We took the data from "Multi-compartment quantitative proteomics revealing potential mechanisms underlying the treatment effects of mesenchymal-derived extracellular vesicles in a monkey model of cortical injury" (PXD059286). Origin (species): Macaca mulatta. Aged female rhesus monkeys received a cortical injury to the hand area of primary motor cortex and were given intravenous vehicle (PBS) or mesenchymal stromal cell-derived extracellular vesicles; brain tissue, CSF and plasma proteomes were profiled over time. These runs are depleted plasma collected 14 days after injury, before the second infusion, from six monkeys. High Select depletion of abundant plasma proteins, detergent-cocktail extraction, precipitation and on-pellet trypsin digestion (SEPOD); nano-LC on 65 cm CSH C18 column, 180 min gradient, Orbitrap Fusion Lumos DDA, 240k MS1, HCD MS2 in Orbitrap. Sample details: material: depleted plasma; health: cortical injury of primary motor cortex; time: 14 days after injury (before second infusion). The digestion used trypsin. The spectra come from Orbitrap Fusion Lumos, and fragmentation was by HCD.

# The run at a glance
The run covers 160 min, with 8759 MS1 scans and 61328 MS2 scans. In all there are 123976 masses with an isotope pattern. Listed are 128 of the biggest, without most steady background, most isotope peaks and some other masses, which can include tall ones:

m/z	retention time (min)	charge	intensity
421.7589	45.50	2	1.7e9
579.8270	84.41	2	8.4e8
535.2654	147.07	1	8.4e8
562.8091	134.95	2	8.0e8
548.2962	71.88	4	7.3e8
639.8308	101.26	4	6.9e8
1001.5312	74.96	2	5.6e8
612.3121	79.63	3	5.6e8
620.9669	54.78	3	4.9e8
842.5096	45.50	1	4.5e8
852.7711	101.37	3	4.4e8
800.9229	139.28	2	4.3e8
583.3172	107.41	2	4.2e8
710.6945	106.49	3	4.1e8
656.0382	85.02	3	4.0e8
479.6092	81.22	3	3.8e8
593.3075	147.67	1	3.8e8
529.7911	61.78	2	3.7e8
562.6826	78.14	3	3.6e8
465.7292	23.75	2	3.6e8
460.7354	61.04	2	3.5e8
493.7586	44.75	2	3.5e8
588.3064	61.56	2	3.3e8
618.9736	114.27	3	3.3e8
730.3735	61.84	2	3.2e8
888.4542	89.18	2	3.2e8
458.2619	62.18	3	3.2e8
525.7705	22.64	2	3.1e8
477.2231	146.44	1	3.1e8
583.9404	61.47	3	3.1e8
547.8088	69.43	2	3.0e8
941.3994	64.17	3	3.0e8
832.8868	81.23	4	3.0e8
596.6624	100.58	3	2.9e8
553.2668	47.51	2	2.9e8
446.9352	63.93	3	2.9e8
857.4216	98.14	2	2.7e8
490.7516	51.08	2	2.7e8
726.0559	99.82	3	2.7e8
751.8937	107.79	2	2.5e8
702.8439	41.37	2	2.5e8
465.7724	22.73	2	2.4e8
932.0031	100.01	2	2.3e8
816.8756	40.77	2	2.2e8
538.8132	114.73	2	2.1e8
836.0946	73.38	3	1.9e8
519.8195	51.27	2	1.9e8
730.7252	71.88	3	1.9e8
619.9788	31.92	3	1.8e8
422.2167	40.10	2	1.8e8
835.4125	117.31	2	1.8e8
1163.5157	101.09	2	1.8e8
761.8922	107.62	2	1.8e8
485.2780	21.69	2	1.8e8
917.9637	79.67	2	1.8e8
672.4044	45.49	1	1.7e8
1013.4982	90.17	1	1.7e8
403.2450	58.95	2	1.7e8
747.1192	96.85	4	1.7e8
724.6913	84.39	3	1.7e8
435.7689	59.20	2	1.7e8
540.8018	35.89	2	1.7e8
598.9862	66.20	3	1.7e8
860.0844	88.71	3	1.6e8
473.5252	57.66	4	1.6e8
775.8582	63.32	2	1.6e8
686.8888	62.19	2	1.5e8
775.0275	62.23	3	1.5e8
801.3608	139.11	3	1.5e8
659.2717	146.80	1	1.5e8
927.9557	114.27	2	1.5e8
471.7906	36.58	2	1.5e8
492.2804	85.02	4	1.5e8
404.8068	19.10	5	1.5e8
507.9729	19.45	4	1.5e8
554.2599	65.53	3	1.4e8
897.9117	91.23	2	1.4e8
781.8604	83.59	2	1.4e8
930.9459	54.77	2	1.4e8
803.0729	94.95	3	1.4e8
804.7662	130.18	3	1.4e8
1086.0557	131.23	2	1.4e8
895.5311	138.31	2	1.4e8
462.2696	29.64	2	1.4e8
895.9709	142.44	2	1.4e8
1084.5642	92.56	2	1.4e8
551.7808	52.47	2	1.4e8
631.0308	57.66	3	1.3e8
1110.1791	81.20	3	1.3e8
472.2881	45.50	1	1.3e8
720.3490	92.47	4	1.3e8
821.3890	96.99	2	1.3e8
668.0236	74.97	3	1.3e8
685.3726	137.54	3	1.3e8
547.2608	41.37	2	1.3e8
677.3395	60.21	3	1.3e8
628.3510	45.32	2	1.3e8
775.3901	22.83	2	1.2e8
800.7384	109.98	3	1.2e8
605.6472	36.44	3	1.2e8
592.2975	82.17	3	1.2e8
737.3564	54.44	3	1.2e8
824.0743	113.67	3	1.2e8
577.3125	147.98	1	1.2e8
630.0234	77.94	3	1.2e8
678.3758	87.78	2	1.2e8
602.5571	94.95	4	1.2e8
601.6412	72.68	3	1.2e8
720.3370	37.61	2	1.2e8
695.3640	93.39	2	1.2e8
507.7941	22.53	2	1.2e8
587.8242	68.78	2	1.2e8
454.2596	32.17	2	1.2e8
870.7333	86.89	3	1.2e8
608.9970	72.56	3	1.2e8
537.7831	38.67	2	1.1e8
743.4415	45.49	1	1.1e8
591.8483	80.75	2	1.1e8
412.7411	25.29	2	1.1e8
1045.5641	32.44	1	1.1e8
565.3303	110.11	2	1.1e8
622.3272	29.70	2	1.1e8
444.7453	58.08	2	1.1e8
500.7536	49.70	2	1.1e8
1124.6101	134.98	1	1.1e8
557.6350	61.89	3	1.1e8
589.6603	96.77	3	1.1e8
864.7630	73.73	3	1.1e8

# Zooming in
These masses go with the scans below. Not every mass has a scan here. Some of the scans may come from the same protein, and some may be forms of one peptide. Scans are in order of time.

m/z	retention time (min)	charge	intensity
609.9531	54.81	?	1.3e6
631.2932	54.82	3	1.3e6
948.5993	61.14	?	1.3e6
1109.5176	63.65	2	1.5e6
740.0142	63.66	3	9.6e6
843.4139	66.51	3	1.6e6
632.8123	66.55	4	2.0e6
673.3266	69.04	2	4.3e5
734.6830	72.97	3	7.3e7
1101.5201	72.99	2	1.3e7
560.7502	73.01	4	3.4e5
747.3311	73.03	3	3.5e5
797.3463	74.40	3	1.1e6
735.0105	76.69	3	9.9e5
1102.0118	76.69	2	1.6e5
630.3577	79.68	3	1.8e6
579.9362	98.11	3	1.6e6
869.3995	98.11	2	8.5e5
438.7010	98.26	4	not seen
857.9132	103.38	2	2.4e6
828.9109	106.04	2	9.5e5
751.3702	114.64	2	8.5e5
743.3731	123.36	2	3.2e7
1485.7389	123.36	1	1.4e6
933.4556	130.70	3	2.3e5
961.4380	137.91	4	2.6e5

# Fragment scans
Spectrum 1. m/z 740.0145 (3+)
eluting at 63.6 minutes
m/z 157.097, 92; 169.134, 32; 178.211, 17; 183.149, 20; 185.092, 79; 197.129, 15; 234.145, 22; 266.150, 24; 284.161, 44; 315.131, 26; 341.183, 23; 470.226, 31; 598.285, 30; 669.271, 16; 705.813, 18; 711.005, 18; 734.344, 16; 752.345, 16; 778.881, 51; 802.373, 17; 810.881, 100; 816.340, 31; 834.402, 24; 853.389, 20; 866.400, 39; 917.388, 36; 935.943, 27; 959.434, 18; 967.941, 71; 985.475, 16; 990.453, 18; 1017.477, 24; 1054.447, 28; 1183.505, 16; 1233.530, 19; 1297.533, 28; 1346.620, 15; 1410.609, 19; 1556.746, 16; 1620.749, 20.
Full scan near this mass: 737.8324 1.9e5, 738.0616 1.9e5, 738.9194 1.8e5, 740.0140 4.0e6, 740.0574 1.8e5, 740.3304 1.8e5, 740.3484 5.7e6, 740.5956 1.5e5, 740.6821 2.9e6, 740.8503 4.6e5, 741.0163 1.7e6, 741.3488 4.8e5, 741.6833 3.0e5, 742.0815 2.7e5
Best candidate: SPVGEQPILNEHTFC[Carbamidomethyl]AGM[Oxidation]SK, probability 99%
Explained peaks:
ion	m/z
y2	234.15
y6	669.27
y7	816.34
y8	917.39
y9	1054.45
y11	1297.53
y12	1410.61
y12^2	705.81
y14	1620.75
y14^2	810.88
y17^2	967.94
y18^2	1017.48
y19^3	711.01
b2	185.09
b3	284.16
b4	341.18
b5	470.23
b6	598.29
y7-64	752.35
y8-64	853.39
y9-64	990.45
y11-64	1233.53
y12-64	1346.62
y14-64	1556.75
y14-64^2	778.88
y14-17^2	802.37
y15-17^2	866.40
y17-64^2	935.94
y17-17^2	959.43
y18-64^2	985.48
b3-18	266.15
a2	157.10
prec-17^3	734.34
PV-28 internal	169.13
PV internal	197.13
GEQ internal	315.13

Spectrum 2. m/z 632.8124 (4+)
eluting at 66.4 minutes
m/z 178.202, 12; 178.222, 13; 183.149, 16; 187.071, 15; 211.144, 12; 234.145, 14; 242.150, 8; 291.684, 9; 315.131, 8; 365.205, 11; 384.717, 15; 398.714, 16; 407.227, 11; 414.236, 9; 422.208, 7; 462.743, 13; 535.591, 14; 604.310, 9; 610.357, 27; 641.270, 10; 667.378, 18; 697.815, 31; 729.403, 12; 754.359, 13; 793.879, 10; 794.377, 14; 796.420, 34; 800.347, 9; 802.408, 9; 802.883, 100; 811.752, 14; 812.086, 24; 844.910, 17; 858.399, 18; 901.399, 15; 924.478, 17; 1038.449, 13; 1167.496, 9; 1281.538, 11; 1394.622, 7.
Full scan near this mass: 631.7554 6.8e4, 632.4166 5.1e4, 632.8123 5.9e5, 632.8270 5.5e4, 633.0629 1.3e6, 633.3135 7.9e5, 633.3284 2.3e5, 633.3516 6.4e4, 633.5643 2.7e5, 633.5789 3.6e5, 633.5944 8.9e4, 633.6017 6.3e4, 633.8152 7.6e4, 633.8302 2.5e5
Best candidate: TPKSPVGEQPILNEHTFC[Carbamidomethyl]AGMSK, probability 99%
Explained peaks:
ion	m/z
y2	234.15
y4	422.21
y7	800.35
y8	901.40
y9	1038.45
y10	1167.50
y11	1281.54
y11^2	641.27
y12	1394.62
y12^2	697.82
y13^2	754.36
y14^2	802.88
y14^3	535.59
b4	414.24
b6	610.36
b7	667.38
b8	796.42
b8^2	398.71
b9	924.48
b9^2	462.74
y14-18^2	793.88
y14-17^2	794.38
y15-17^2	858.40
PI-28 internal	183.15
GE internal	187.07
PI internal	211.14
GEQ internal	315.13

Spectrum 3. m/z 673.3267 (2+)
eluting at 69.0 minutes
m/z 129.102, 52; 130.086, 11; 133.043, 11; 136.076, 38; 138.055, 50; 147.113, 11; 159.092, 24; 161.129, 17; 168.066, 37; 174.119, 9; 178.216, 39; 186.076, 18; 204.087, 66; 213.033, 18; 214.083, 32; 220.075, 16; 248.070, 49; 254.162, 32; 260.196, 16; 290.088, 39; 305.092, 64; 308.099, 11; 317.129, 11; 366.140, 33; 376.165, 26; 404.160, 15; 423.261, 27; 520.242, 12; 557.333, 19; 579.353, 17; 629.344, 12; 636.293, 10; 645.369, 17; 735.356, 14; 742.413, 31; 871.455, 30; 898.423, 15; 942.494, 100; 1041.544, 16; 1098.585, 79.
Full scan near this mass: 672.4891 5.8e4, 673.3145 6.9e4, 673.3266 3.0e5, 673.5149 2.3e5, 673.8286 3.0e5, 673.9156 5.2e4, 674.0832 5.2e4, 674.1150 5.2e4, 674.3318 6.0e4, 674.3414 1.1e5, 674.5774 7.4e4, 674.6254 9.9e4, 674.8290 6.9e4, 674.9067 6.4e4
Best candidate: unassigned

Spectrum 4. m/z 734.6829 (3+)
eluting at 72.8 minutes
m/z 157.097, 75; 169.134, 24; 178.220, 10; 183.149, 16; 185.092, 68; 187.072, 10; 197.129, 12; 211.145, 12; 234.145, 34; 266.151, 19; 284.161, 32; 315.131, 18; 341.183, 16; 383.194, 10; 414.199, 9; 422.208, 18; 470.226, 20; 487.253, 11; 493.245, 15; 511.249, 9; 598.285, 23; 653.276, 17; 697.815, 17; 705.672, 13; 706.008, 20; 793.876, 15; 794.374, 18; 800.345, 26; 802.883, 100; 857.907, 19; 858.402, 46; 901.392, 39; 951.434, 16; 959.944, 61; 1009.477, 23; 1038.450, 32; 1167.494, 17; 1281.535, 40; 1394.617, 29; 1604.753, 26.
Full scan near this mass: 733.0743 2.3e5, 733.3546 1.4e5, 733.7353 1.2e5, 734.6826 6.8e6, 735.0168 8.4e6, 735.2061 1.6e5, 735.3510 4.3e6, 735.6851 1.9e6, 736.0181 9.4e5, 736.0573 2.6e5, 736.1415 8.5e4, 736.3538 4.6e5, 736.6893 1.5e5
Relative to scan 1, this peptide measures about 15.99 Da lighter. Recurring here: that scan's b2, b3, b4, b5, b6 and y2. Moved by the same mass: scan 1's y6 to 653.28, y7 to 800.35, y8 to 901.39, y9 to 1038.45, y11 to 1281.54.
Best candidate: SPVGEQPILNEHTFC[Carbamidomethyl]AGMSK, probability 99%
Explained peaks:
ion	m/z
y2	234.15
y4	422.21
y5	493.25
y6	653.28
y7	800.35
y8	901.39
y9	1038.45
y10	1167.49
y11	1281.54
y12	1394.62
y12^2	697.82
y14	1604.75
y14^2	802.88
y17^2	959.94
y18^2	1009.48
y19^3	705.67
b2	185.09
b3	284.16
b4	341.18
b5	470.23
b6	598.29
y14-18^2	793.88
y14-17^2	794.37
y15-18^2	857.91
y15-17^2	858.40
y17-17^2	951.43
b3-18	266.15
a2	157.10
PV-28 internal	169.13
PI-28 internal	183.15
GE internal	187.07
PV internal	197.13
PI internal	211.15
GEQ internal	315.13
PVGE internal	383.19
VGEQ internal	414.20
PVGEQ internal	511.25
y19^3 13C	706.01

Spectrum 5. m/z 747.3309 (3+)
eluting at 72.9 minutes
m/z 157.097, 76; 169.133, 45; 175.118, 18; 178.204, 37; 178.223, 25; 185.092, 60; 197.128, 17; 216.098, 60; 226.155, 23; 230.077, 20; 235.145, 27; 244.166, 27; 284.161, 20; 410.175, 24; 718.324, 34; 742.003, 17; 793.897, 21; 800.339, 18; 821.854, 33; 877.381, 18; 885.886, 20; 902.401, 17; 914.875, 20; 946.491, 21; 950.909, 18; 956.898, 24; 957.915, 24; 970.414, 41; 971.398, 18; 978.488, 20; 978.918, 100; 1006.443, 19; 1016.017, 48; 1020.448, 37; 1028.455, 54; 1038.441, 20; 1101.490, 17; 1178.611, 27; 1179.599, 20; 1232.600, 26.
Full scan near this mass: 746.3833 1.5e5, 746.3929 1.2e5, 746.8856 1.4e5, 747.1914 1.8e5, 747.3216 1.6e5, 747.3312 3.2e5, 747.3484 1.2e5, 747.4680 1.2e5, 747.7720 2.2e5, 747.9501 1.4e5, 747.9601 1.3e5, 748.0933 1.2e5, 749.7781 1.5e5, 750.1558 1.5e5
Best candidate: SPVGEQPILNEHTFC[Carbamidomethyl]AGMSK + a calcium ion in place of two protons (+37.947 Da) (site open), probability 40%
Explained peaks:
ion	m/z
y7	800.34
y9	1038.44
y14^2	821.85
y15^2	885.89
y17^2	978.92
y18^2	1028.46
y19^3	718.32
b2	185.09
b3	284.16
y9-18	1020.45
y15-17^2	877.38
y17-17^2	970.41
a2	157.10
PV-28 internal	169.13
PV internal	197.13

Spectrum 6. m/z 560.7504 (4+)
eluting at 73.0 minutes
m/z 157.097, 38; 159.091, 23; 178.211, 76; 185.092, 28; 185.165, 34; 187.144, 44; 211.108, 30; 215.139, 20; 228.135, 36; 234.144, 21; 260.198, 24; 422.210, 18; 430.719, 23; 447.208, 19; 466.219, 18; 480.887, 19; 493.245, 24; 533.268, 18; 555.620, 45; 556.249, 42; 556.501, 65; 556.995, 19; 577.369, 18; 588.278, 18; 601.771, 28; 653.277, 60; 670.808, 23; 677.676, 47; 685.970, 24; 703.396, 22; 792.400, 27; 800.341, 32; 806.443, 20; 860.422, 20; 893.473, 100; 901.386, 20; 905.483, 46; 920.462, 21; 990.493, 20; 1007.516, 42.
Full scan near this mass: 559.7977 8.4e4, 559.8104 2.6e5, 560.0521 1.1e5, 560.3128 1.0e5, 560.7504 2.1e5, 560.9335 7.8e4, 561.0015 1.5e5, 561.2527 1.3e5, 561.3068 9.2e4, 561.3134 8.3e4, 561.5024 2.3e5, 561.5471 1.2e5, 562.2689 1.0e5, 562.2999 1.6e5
Best candidate: SPVGEQPILNEHTFC[Carbamidomethyl]AGMSK + a calcium ion in place of two protons (+37.947 Da) (site open), probability 40%
Explained peaks:
ion	m/z
y2	234.14
y4	422.21
y5	493.25
y6	653.28
y7	800.34
y8	901.39
y18^3	685.97
b2	185.09
a2	157.10
prec-18^4	556.25
prec-17^4	556.50

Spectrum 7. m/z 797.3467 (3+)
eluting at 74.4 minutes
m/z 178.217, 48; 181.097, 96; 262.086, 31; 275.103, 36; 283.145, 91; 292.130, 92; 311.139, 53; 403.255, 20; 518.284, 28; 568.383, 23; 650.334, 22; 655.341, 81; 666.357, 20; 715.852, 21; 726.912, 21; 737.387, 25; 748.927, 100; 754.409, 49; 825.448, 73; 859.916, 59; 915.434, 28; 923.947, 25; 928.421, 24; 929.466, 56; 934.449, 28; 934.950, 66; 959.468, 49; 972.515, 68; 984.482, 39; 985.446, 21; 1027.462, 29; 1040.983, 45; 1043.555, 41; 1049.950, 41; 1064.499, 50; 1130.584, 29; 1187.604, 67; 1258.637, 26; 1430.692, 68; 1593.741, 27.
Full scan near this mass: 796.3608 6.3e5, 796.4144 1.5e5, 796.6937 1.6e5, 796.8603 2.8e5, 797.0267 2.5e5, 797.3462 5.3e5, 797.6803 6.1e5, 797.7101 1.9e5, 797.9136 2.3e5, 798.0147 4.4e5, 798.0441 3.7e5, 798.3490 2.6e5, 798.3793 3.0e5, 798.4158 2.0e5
Best candidate: YQEDTC[Carbamidomethyl]YGDAGSAFAVHDLE[Methyl]K, probability 75%; alternatively YQEDTC[Carbamidomethyl]YGDAGSAFAVHDLEK[Methyl], probability 5%
Explained peaks for the first candidate:
ion	m/z
y3	403.26
y4	518.28
y5	655.34
y6	754.41
y7	825.45
y8	972.52
y9	1043.56
y10	1130.58
y11	1187.60
y12	1258.64
y14	1430.69
y14^2	715.85
y15	1593.74
y19^2	1049.95
b2	292.13
y6-17	737.39
b2-17	275.10
TC[Carbamidomethyl] internal	262.09

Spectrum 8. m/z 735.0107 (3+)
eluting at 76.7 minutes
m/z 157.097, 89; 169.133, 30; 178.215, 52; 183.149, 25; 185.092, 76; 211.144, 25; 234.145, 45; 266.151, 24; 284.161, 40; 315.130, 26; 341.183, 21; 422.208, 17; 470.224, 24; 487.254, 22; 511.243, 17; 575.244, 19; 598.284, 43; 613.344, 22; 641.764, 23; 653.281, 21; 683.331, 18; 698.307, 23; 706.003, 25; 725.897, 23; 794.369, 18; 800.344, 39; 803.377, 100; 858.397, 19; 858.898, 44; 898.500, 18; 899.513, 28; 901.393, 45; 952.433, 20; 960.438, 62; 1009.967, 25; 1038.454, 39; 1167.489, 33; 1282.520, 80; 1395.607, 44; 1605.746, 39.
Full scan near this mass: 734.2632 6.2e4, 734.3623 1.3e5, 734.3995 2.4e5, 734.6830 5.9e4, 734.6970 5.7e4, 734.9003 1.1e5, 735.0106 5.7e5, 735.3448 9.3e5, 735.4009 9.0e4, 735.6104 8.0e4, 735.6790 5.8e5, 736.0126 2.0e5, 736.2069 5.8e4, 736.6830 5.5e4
Relative to scan 4, the neutral mass is about 0.98 Da heavier. Recurring here: scan 4's b6, y2, y4, y6, y7, y8, y9 and y10. Moved by the same mass, divided by the ion's charge: scan 4's y11 to 1282.52, y12 to 1395.61, y12^2 to 698.31, y14 to 1605.75, y14^2 to 803.38.
Best candidate: SPVGEQPILN[Deamidated]EHTFC[Carbamidomethyl]AGMSK, probability 99%
Explained peaks:
ion	m/z
y2	234.15
y4	422.21
y6	653.28
y7	800.34
y8	901.39
y9	1038.45
y10	1167.49
y11	1282.52
y11^2	641.76
y12	1395.61
y12^2	698.31
y14	1605.75
y14^2	803.38
y17^2	960.44
y18^2	1009.97
y19^3	706.00
b2	185.09
b3	284.16
b4	341.18
b5	470.22
b6	598.28
y10-18^2	575.24
y14-18^2	794.37
y15-18^2	858.40
y15-17^2	858.90
b3-18	266.15
a2	157.10
PI-28 internal	183.15
PI internal	211.14
GEQ internal	315.13

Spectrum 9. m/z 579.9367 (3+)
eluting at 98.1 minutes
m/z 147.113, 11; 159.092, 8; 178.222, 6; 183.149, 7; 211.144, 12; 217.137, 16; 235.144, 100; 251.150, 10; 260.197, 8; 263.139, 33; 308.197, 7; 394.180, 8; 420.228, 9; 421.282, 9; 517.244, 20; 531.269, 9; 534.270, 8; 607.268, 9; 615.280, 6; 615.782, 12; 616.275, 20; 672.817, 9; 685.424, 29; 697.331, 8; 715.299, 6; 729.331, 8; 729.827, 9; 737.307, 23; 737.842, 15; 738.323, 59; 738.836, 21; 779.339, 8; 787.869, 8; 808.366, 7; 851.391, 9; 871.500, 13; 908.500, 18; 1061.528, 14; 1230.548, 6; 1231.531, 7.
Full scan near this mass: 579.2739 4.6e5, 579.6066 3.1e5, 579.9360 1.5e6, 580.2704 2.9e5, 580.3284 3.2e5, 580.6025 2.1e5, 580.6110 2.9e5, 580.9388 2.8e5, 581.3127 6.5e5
Best candidate: YVMLPVADQYNC[Carbamidomethyl]IK with an aluminium ion in place of three protons (+23.958 Da); the site is not settled, probability 90%
Explained peaks:
ion	m/z
y1	147.11
y2	260.20
y3	420.23
y4	534.27
y5	697.33
y10	1231.53
y10^2	616.28
y11^2	672.82
y13^2	787.87
b2	263.14
b3	394.18
y4-17	517.24
y6-17	808.37
y10-18^2	607.27
y12-18^2	729.33
y12-17^2	729.83
a2	235.14
LP-28 internal	183.15
LP internal	211.14

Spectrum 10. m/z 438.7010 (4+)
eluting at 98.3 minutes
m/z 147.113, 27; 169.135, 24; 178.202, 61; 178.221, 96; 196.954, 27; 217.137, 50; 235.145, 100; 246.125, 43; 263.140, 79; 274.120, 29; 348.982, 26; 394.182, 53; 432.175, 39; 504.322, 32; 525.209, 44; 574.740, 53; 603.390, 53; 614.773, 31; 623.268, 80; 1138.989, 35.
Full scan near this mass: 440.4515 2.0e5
Best candidate: YVMLPVADQYNC[Carbamidomethyl]IK with a calcium ion in place of two protons (+37.947 Da) (unlocalised), probability 40%
Explained peaks:
ion	m/z
y1	147.11
y8^2	525.21
y9^2	574.74
y10^2	623.27
b2	263.14
b3	394.18
a2	235.15
C[Carbamidomethyl]I internal	274.12

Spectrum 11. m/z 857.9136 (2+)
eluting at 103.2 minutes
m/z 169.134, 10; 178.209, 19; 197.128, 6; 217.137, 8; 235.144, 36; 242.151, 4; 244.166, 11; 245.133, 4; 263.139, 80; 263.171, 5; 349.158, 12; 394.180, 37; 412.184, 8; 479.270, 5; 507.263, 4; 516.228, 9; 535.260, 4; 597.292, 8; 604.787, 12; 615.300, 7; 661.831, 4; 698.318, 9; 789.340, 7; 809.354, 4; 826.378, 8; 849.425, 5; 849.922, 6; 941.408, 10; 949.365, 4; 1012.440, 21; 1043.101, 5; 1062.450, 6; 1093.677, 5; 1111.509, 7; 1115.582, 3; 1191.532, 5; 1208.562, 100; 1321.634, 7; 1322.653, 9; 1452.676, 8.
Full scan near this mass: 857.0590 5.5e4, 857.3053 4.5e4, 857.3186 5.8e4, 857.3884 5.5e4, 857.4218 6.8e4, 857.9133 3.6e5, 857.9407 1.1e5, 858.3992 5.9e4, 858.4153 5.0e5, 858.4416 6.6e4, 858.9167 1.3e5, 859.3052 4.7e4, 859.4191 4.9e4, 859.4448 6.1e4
Compared with scan 9, the neutral mass is about 22.98 Da lighter. Shared peaks include scan 9's b2 and b3. Shifted by that mass, divided by the ion's charge: scan 9's y10 to 1208.56, y10^2 to 604.79.
Best candidate: YVMLPVADQYN[Deamidated]C[Carbamidomethyl]IK, probability 95%
Explained peaks:
ion	m/z
y4	535.26
y5	698.32
y6	826.38
y7	941.41
y8	1012.44
y9	1111.51
y10	1208.56
y10^2	604.79
y11	1321.63
y12	1452.68
b2	263.14
b3	394.18
b4	507.26
y6-17	809.35
y10-17	1191.53
a2	235.14
a4	479.27
PV-28 internal	169.13
PV internal	197.13
ML-28 internal	217.14
ML internal	245.13

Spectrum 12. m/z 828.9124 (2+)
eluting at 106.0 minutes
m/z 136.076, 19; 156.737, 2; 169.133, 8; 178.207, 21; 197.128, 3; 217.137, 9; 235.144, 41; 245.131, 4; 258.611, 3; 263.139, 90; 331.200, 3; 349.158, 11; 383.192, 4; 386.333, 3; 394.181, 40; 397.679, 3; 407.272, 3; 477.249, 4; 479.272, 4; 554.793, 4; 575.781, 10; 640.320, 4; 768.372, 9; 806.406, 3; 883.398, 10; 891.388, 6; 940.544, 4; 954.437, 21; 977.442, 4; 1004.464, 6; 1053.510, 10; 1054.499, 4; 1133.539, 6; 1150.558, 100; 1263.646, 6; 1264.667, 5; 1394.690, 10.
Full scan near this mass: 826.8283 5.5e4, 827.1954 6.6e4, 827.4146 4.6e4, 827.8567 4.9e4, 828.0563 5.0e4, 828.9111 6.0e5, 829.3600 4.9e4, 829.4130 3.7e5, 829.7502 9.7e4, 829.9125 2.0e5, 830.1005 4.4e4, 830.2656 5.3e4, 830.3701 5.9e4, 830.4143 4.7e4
Relative to scan 11, the neutral mass is about 58.00 Da lighter. Recurring here: that scan's b2 and b3. Moved by the same mass: that scan's y4 to 477.25, y5 to 640.32, y6 to 768.37, y7 to 883.40, y8 to 954.44.
Best candidate: YVMLPVADQYNCIK, probability 99%
Explained peaks:
ion	m/z
y4	477.25
y5	640.32
y6	768.37
y7	883.40
y8	954.44
y9	1053.51
y10	1150.56
y10^2	575.78
y11	1263.65
y12	1394.69
b2	263.14
b3	394.18
y10-17	1133.54
b2-18	245.13
a2	235.14
PV-28 internal	169.13
PV internal	197.13
PVAD internal	383.19
immonium Y	136.08

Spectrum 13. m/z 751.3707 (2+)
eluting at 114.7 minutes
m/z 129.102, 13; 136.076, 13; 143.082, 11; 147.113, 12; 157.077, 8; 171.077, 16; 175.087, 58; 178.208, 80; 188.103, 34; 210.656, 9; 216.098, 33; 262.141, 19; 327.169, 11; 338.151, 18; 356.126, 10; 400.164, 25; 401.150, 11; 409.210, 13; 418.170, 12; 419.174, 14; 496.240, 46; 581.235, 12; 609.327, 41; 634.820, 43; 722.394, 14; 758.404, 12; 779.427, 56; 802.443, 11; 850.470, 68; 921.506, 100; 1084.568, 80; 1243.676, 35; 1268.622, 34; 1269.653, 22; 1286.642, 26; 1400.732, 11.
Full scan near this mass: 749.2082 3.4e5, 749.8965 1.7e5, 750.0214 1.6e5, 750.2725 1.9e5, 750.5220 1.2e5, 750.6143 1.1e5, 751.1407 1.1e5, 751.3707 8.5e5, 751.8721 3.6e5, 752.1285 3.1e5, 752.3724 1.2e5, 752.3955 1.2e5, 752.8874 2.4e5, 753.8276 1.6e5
Best candidate: NTW[Oxidation]YAAGILSFDK, probability 90%
Explained peaks:
ion	m/z
y1	147.11
y2	262.14
y3	409.21
y4	496.24
y5	609.33
y7	779.43
y8	850.47
y9	921.51
y10	1084.57
y11	1286.64
b2	216.10
b3	418.17
b4	581.24
y1-18	129.10
y11-18	1268.62
y11-18^2	634.82
b3-18	400.16
b3-17	401.15
a2	188.10
AA internal	143.08
immonium Y	136.08

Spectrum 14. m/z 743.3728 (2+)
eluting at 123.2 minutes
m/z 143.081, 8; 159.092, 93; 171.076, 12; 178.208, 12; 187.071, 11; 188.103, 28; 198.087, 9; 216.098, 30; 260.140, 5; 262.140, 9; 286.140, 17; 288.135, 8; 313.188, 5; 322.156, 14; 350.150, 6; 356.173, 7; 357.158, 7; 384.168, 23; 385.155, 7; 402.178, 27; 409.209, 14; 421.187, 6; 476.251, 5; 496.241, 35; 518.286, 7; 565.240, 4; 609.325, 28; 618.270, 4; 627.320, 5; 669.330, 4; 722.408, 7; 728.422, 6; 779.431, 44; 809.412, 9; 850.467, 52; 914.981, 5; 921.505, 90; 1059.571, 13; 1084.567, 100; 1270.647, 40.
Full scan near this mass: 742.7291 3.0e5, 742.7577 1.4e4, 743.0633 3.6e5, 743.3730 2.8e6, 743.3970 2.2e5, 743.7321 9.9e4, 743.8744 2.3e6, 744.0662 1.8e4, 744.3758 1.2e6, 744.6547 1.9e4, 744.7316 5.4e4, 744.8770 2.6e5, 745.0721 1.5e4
Relative to scan 13, the neutral mass is about 16.00 Da lighter. The peaks in common include scan 13's y2, y3, y4, y5, y7, y8, y9 and y10. Moved by the same mass: scan 13's b3 to 402.18, b4 to 565.24, y11 to 1270.65.
Best candidate: NTWYAAGILSFDK, probability 99%
Explained peaks:
ion	m/z
y2	262.14
y3	409.21
y4	496.24
y5	609.33
y6	722.41
y7	779.43
y8	850.47
y9	921.51
y10	1084.57
y11	1270.65
b2	216.10
b3	402.18
b4	565.24
y11-17^2	627.32
b2-18	198.09
b3-18	384.17
b3-17	385.16
b5-18	618.27
a2	188.10
AA internal	143.08
TW-28 internal	260.14
TW internal	288.14
AAGI internal	313.19
WY-28 internal	322.16
WY internal	350.15
WYA internal	421.19
immonium W	159.09
Looks chimeric with: GEVLPLPEANFPSFPLPHHK (3+, m/z 742.73): b2 187.07, b3 286.14, y4 518.29, y6 728.42, y9 1059.57

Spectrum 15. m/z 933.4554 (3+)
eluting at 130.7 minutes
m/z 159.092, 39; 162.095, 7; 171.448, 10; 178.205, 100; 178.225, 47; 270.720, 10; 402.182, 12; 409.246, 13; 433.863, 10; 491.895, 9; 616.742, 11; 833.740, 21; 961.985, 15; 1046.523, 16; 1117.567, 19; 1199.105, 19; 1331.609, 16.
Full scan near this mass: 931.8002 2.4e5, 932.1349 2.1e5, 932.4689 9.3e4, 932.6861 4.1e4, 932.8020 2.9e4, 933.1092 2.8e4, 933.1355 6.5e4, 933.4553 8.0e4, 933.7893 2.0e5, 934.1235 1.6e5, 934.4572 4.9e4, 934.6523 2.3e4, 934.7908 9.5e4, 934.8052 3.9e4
Best candidate: NTWYAAGILSFDKSC[Carbamidomethyl]GVAEYGVYVK, probability 60%
Explained peaks:
ion	m/z
y3	409.25
y12	1331.61
y19^2	1046.52
y21^2	1117.57
y22^2	1199.11
b3	402.18
immonium W	159.09

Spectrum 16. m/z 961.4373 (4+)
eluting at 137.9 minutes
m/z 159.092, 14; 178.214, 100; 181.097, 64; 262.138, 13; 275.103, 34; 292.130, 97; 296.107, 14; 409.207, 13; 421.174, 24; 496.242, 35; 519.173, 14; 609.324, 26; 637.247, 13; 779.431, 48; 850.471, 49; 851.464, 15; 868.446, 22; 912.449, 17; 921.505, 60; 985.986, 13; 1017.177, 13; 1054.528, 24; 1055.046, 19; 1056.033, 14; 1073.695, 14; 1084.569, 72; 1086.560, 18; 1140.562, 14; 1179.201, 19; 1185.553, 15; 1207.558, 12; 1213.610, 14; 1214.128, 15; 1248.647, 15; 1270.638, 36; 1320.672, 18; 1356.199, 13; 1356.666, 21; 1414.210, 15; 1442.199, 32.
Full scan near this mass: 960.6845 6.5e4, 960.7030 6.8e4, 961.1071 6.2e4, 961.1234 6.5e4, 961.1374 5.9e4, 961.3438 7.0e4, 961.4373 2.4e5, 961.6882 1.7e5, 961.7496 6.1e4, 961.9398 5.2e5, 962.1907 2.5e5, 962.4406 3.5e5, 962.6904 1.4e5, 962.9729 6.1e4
Compared with scan 14, the neutral mass is about 2356.99 Da heavier. Shared peaks include scan 14's y3, y4, y5, y7, y8, y9, y10 and y11.
Best candidate: YQEDTC[Carbamidomethyl]YGDAGSAFAVHDLEKNTWYAAGILSFDK, probability 99%
Explained peaks:
ion	m/z
y2	262.14
y3	409.21
y4	496.24
y5	609.32
y7	779.43
y8	850.47
y9	921.51
y10	1084.57
y11	1270.64
y17^2	985.99
y18^2	1054.53
y22^2	1248.65
y24^2	1320.67
y25^2	1356.20
y27^2	1442.20
b2	292.13
b3	421.17
b5	637.25
b2-17	275.10
b4-17	519.17
immonium W	159.09

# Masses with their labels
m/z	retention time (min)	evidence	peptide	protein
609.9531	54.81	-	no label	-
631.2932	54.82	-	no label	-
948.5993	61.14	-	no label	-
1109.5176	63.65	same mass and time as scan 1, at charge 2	SPVGEQPILNEHTFC[Carbamidomethyl]AGM[Oxidation]SK	DHODH
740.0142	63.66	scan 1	SPVGEQPILNEHTFC[Carbamidomethyl]AGM[Oxidation]SK	DHODH
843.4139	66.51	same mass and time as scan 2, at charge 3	TPKSPVGEQPILNEHTFC[Carbamidomethyl]AGMSK	DHODH
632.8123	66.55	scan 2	TPKSPVGEQPILNEHTFC[Carbamidomethyl]AGMSK	DHODH
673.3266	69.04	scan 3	no label	-
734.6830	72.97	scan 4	SPVGEQPILNEHTFC[Carbamidomethyl]AGMSK	DHODH
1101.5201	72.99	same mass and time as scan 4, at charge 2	SPVGEQPILNEHTFC[Carbamidomethyl]AGMSK	DHODH
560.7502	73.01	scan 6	SPVGEQPILNEHTFC[Carbamidomethyl]AGMSK with a calcium ion in place of two protons (+37.947 Da) (unlocalised) (only a guess)	DHODH, if the peptide is right
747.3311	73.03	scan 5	SPVGEQPILNEHTFC[Carbamidomethyl]AGMSK with a calcium ion in place of two protons (+37.947 Da) (unlocalised) (only a guess)	DHODH, if the peptide is right
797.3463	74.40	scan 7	YQEDTC[Carbamidomethyl]YGDAGSAFAVHDLE[Methyl]K (site uncertain)	DHODH
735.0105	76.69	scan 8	SPVGEQPILN[Deamidated]EHTFC[Carbamidomethyl]AGMSK	DHODH
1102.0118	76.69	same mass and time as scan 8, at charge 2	SPVGEQPILN[Deamidated]EHTFC[Carbamidomethyl]AGMSK	DHODH
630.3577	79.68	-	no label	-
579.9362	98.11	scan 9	YVMLPVADQYNC[Carbamidomethyl]IK with an aluminium ion in place of three protons (+23.958 Da); the site is not settled	DHODH
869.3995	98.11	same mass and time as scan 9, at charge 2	YVMLPVADQYNC[Carbamidomethyl]IK with an aluminium ion in place of three protons (+23.958 Da); the site is not settled	DHODH
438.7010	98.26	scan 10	YVMLPVADQYNC[Carbamidomethyl]IK and a calcium ion in place of two protons (+37.947 Da), position not fixed by the fragments (only a guess)	DHODH, if the peptide is right
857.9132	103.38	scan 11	YVMLPVADQYN[Deamidated]C[Carbamidomethyl]IK	DHODH
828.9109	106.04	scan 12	YVMLPVADQYNCIK	DHODH
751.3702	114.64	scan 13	NTW[Oxidation]YAAGILSFDK	DHODH
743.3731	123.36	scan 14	NTWYAAGILSFDK	DHODH
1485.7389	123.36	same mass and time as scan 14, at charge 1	NTWYAAGILSFDK	DHODH
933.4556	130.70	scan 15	NTWYAAGILSFDKSC[Carbamidomethyl]GVAEYGVYVK (uncertain)	DHODH, if the peptide is right
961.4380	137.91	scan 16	YQEDTC[Carbamidomethyl]YGDAGSAFAVHDLEKNTWYAAGILSFDK	DHODH

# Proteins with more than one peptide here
- Scans 1, 2, 4, 7, 8, 9, 11, 12, 13, 14 and 16: 6 peptides of Haptoglobin (DHODH, F6Z0R5). These scans cover residues 240-253 and 265-321 of its 348 residues. Scans 5, 6, 10 and 15 may belong here too.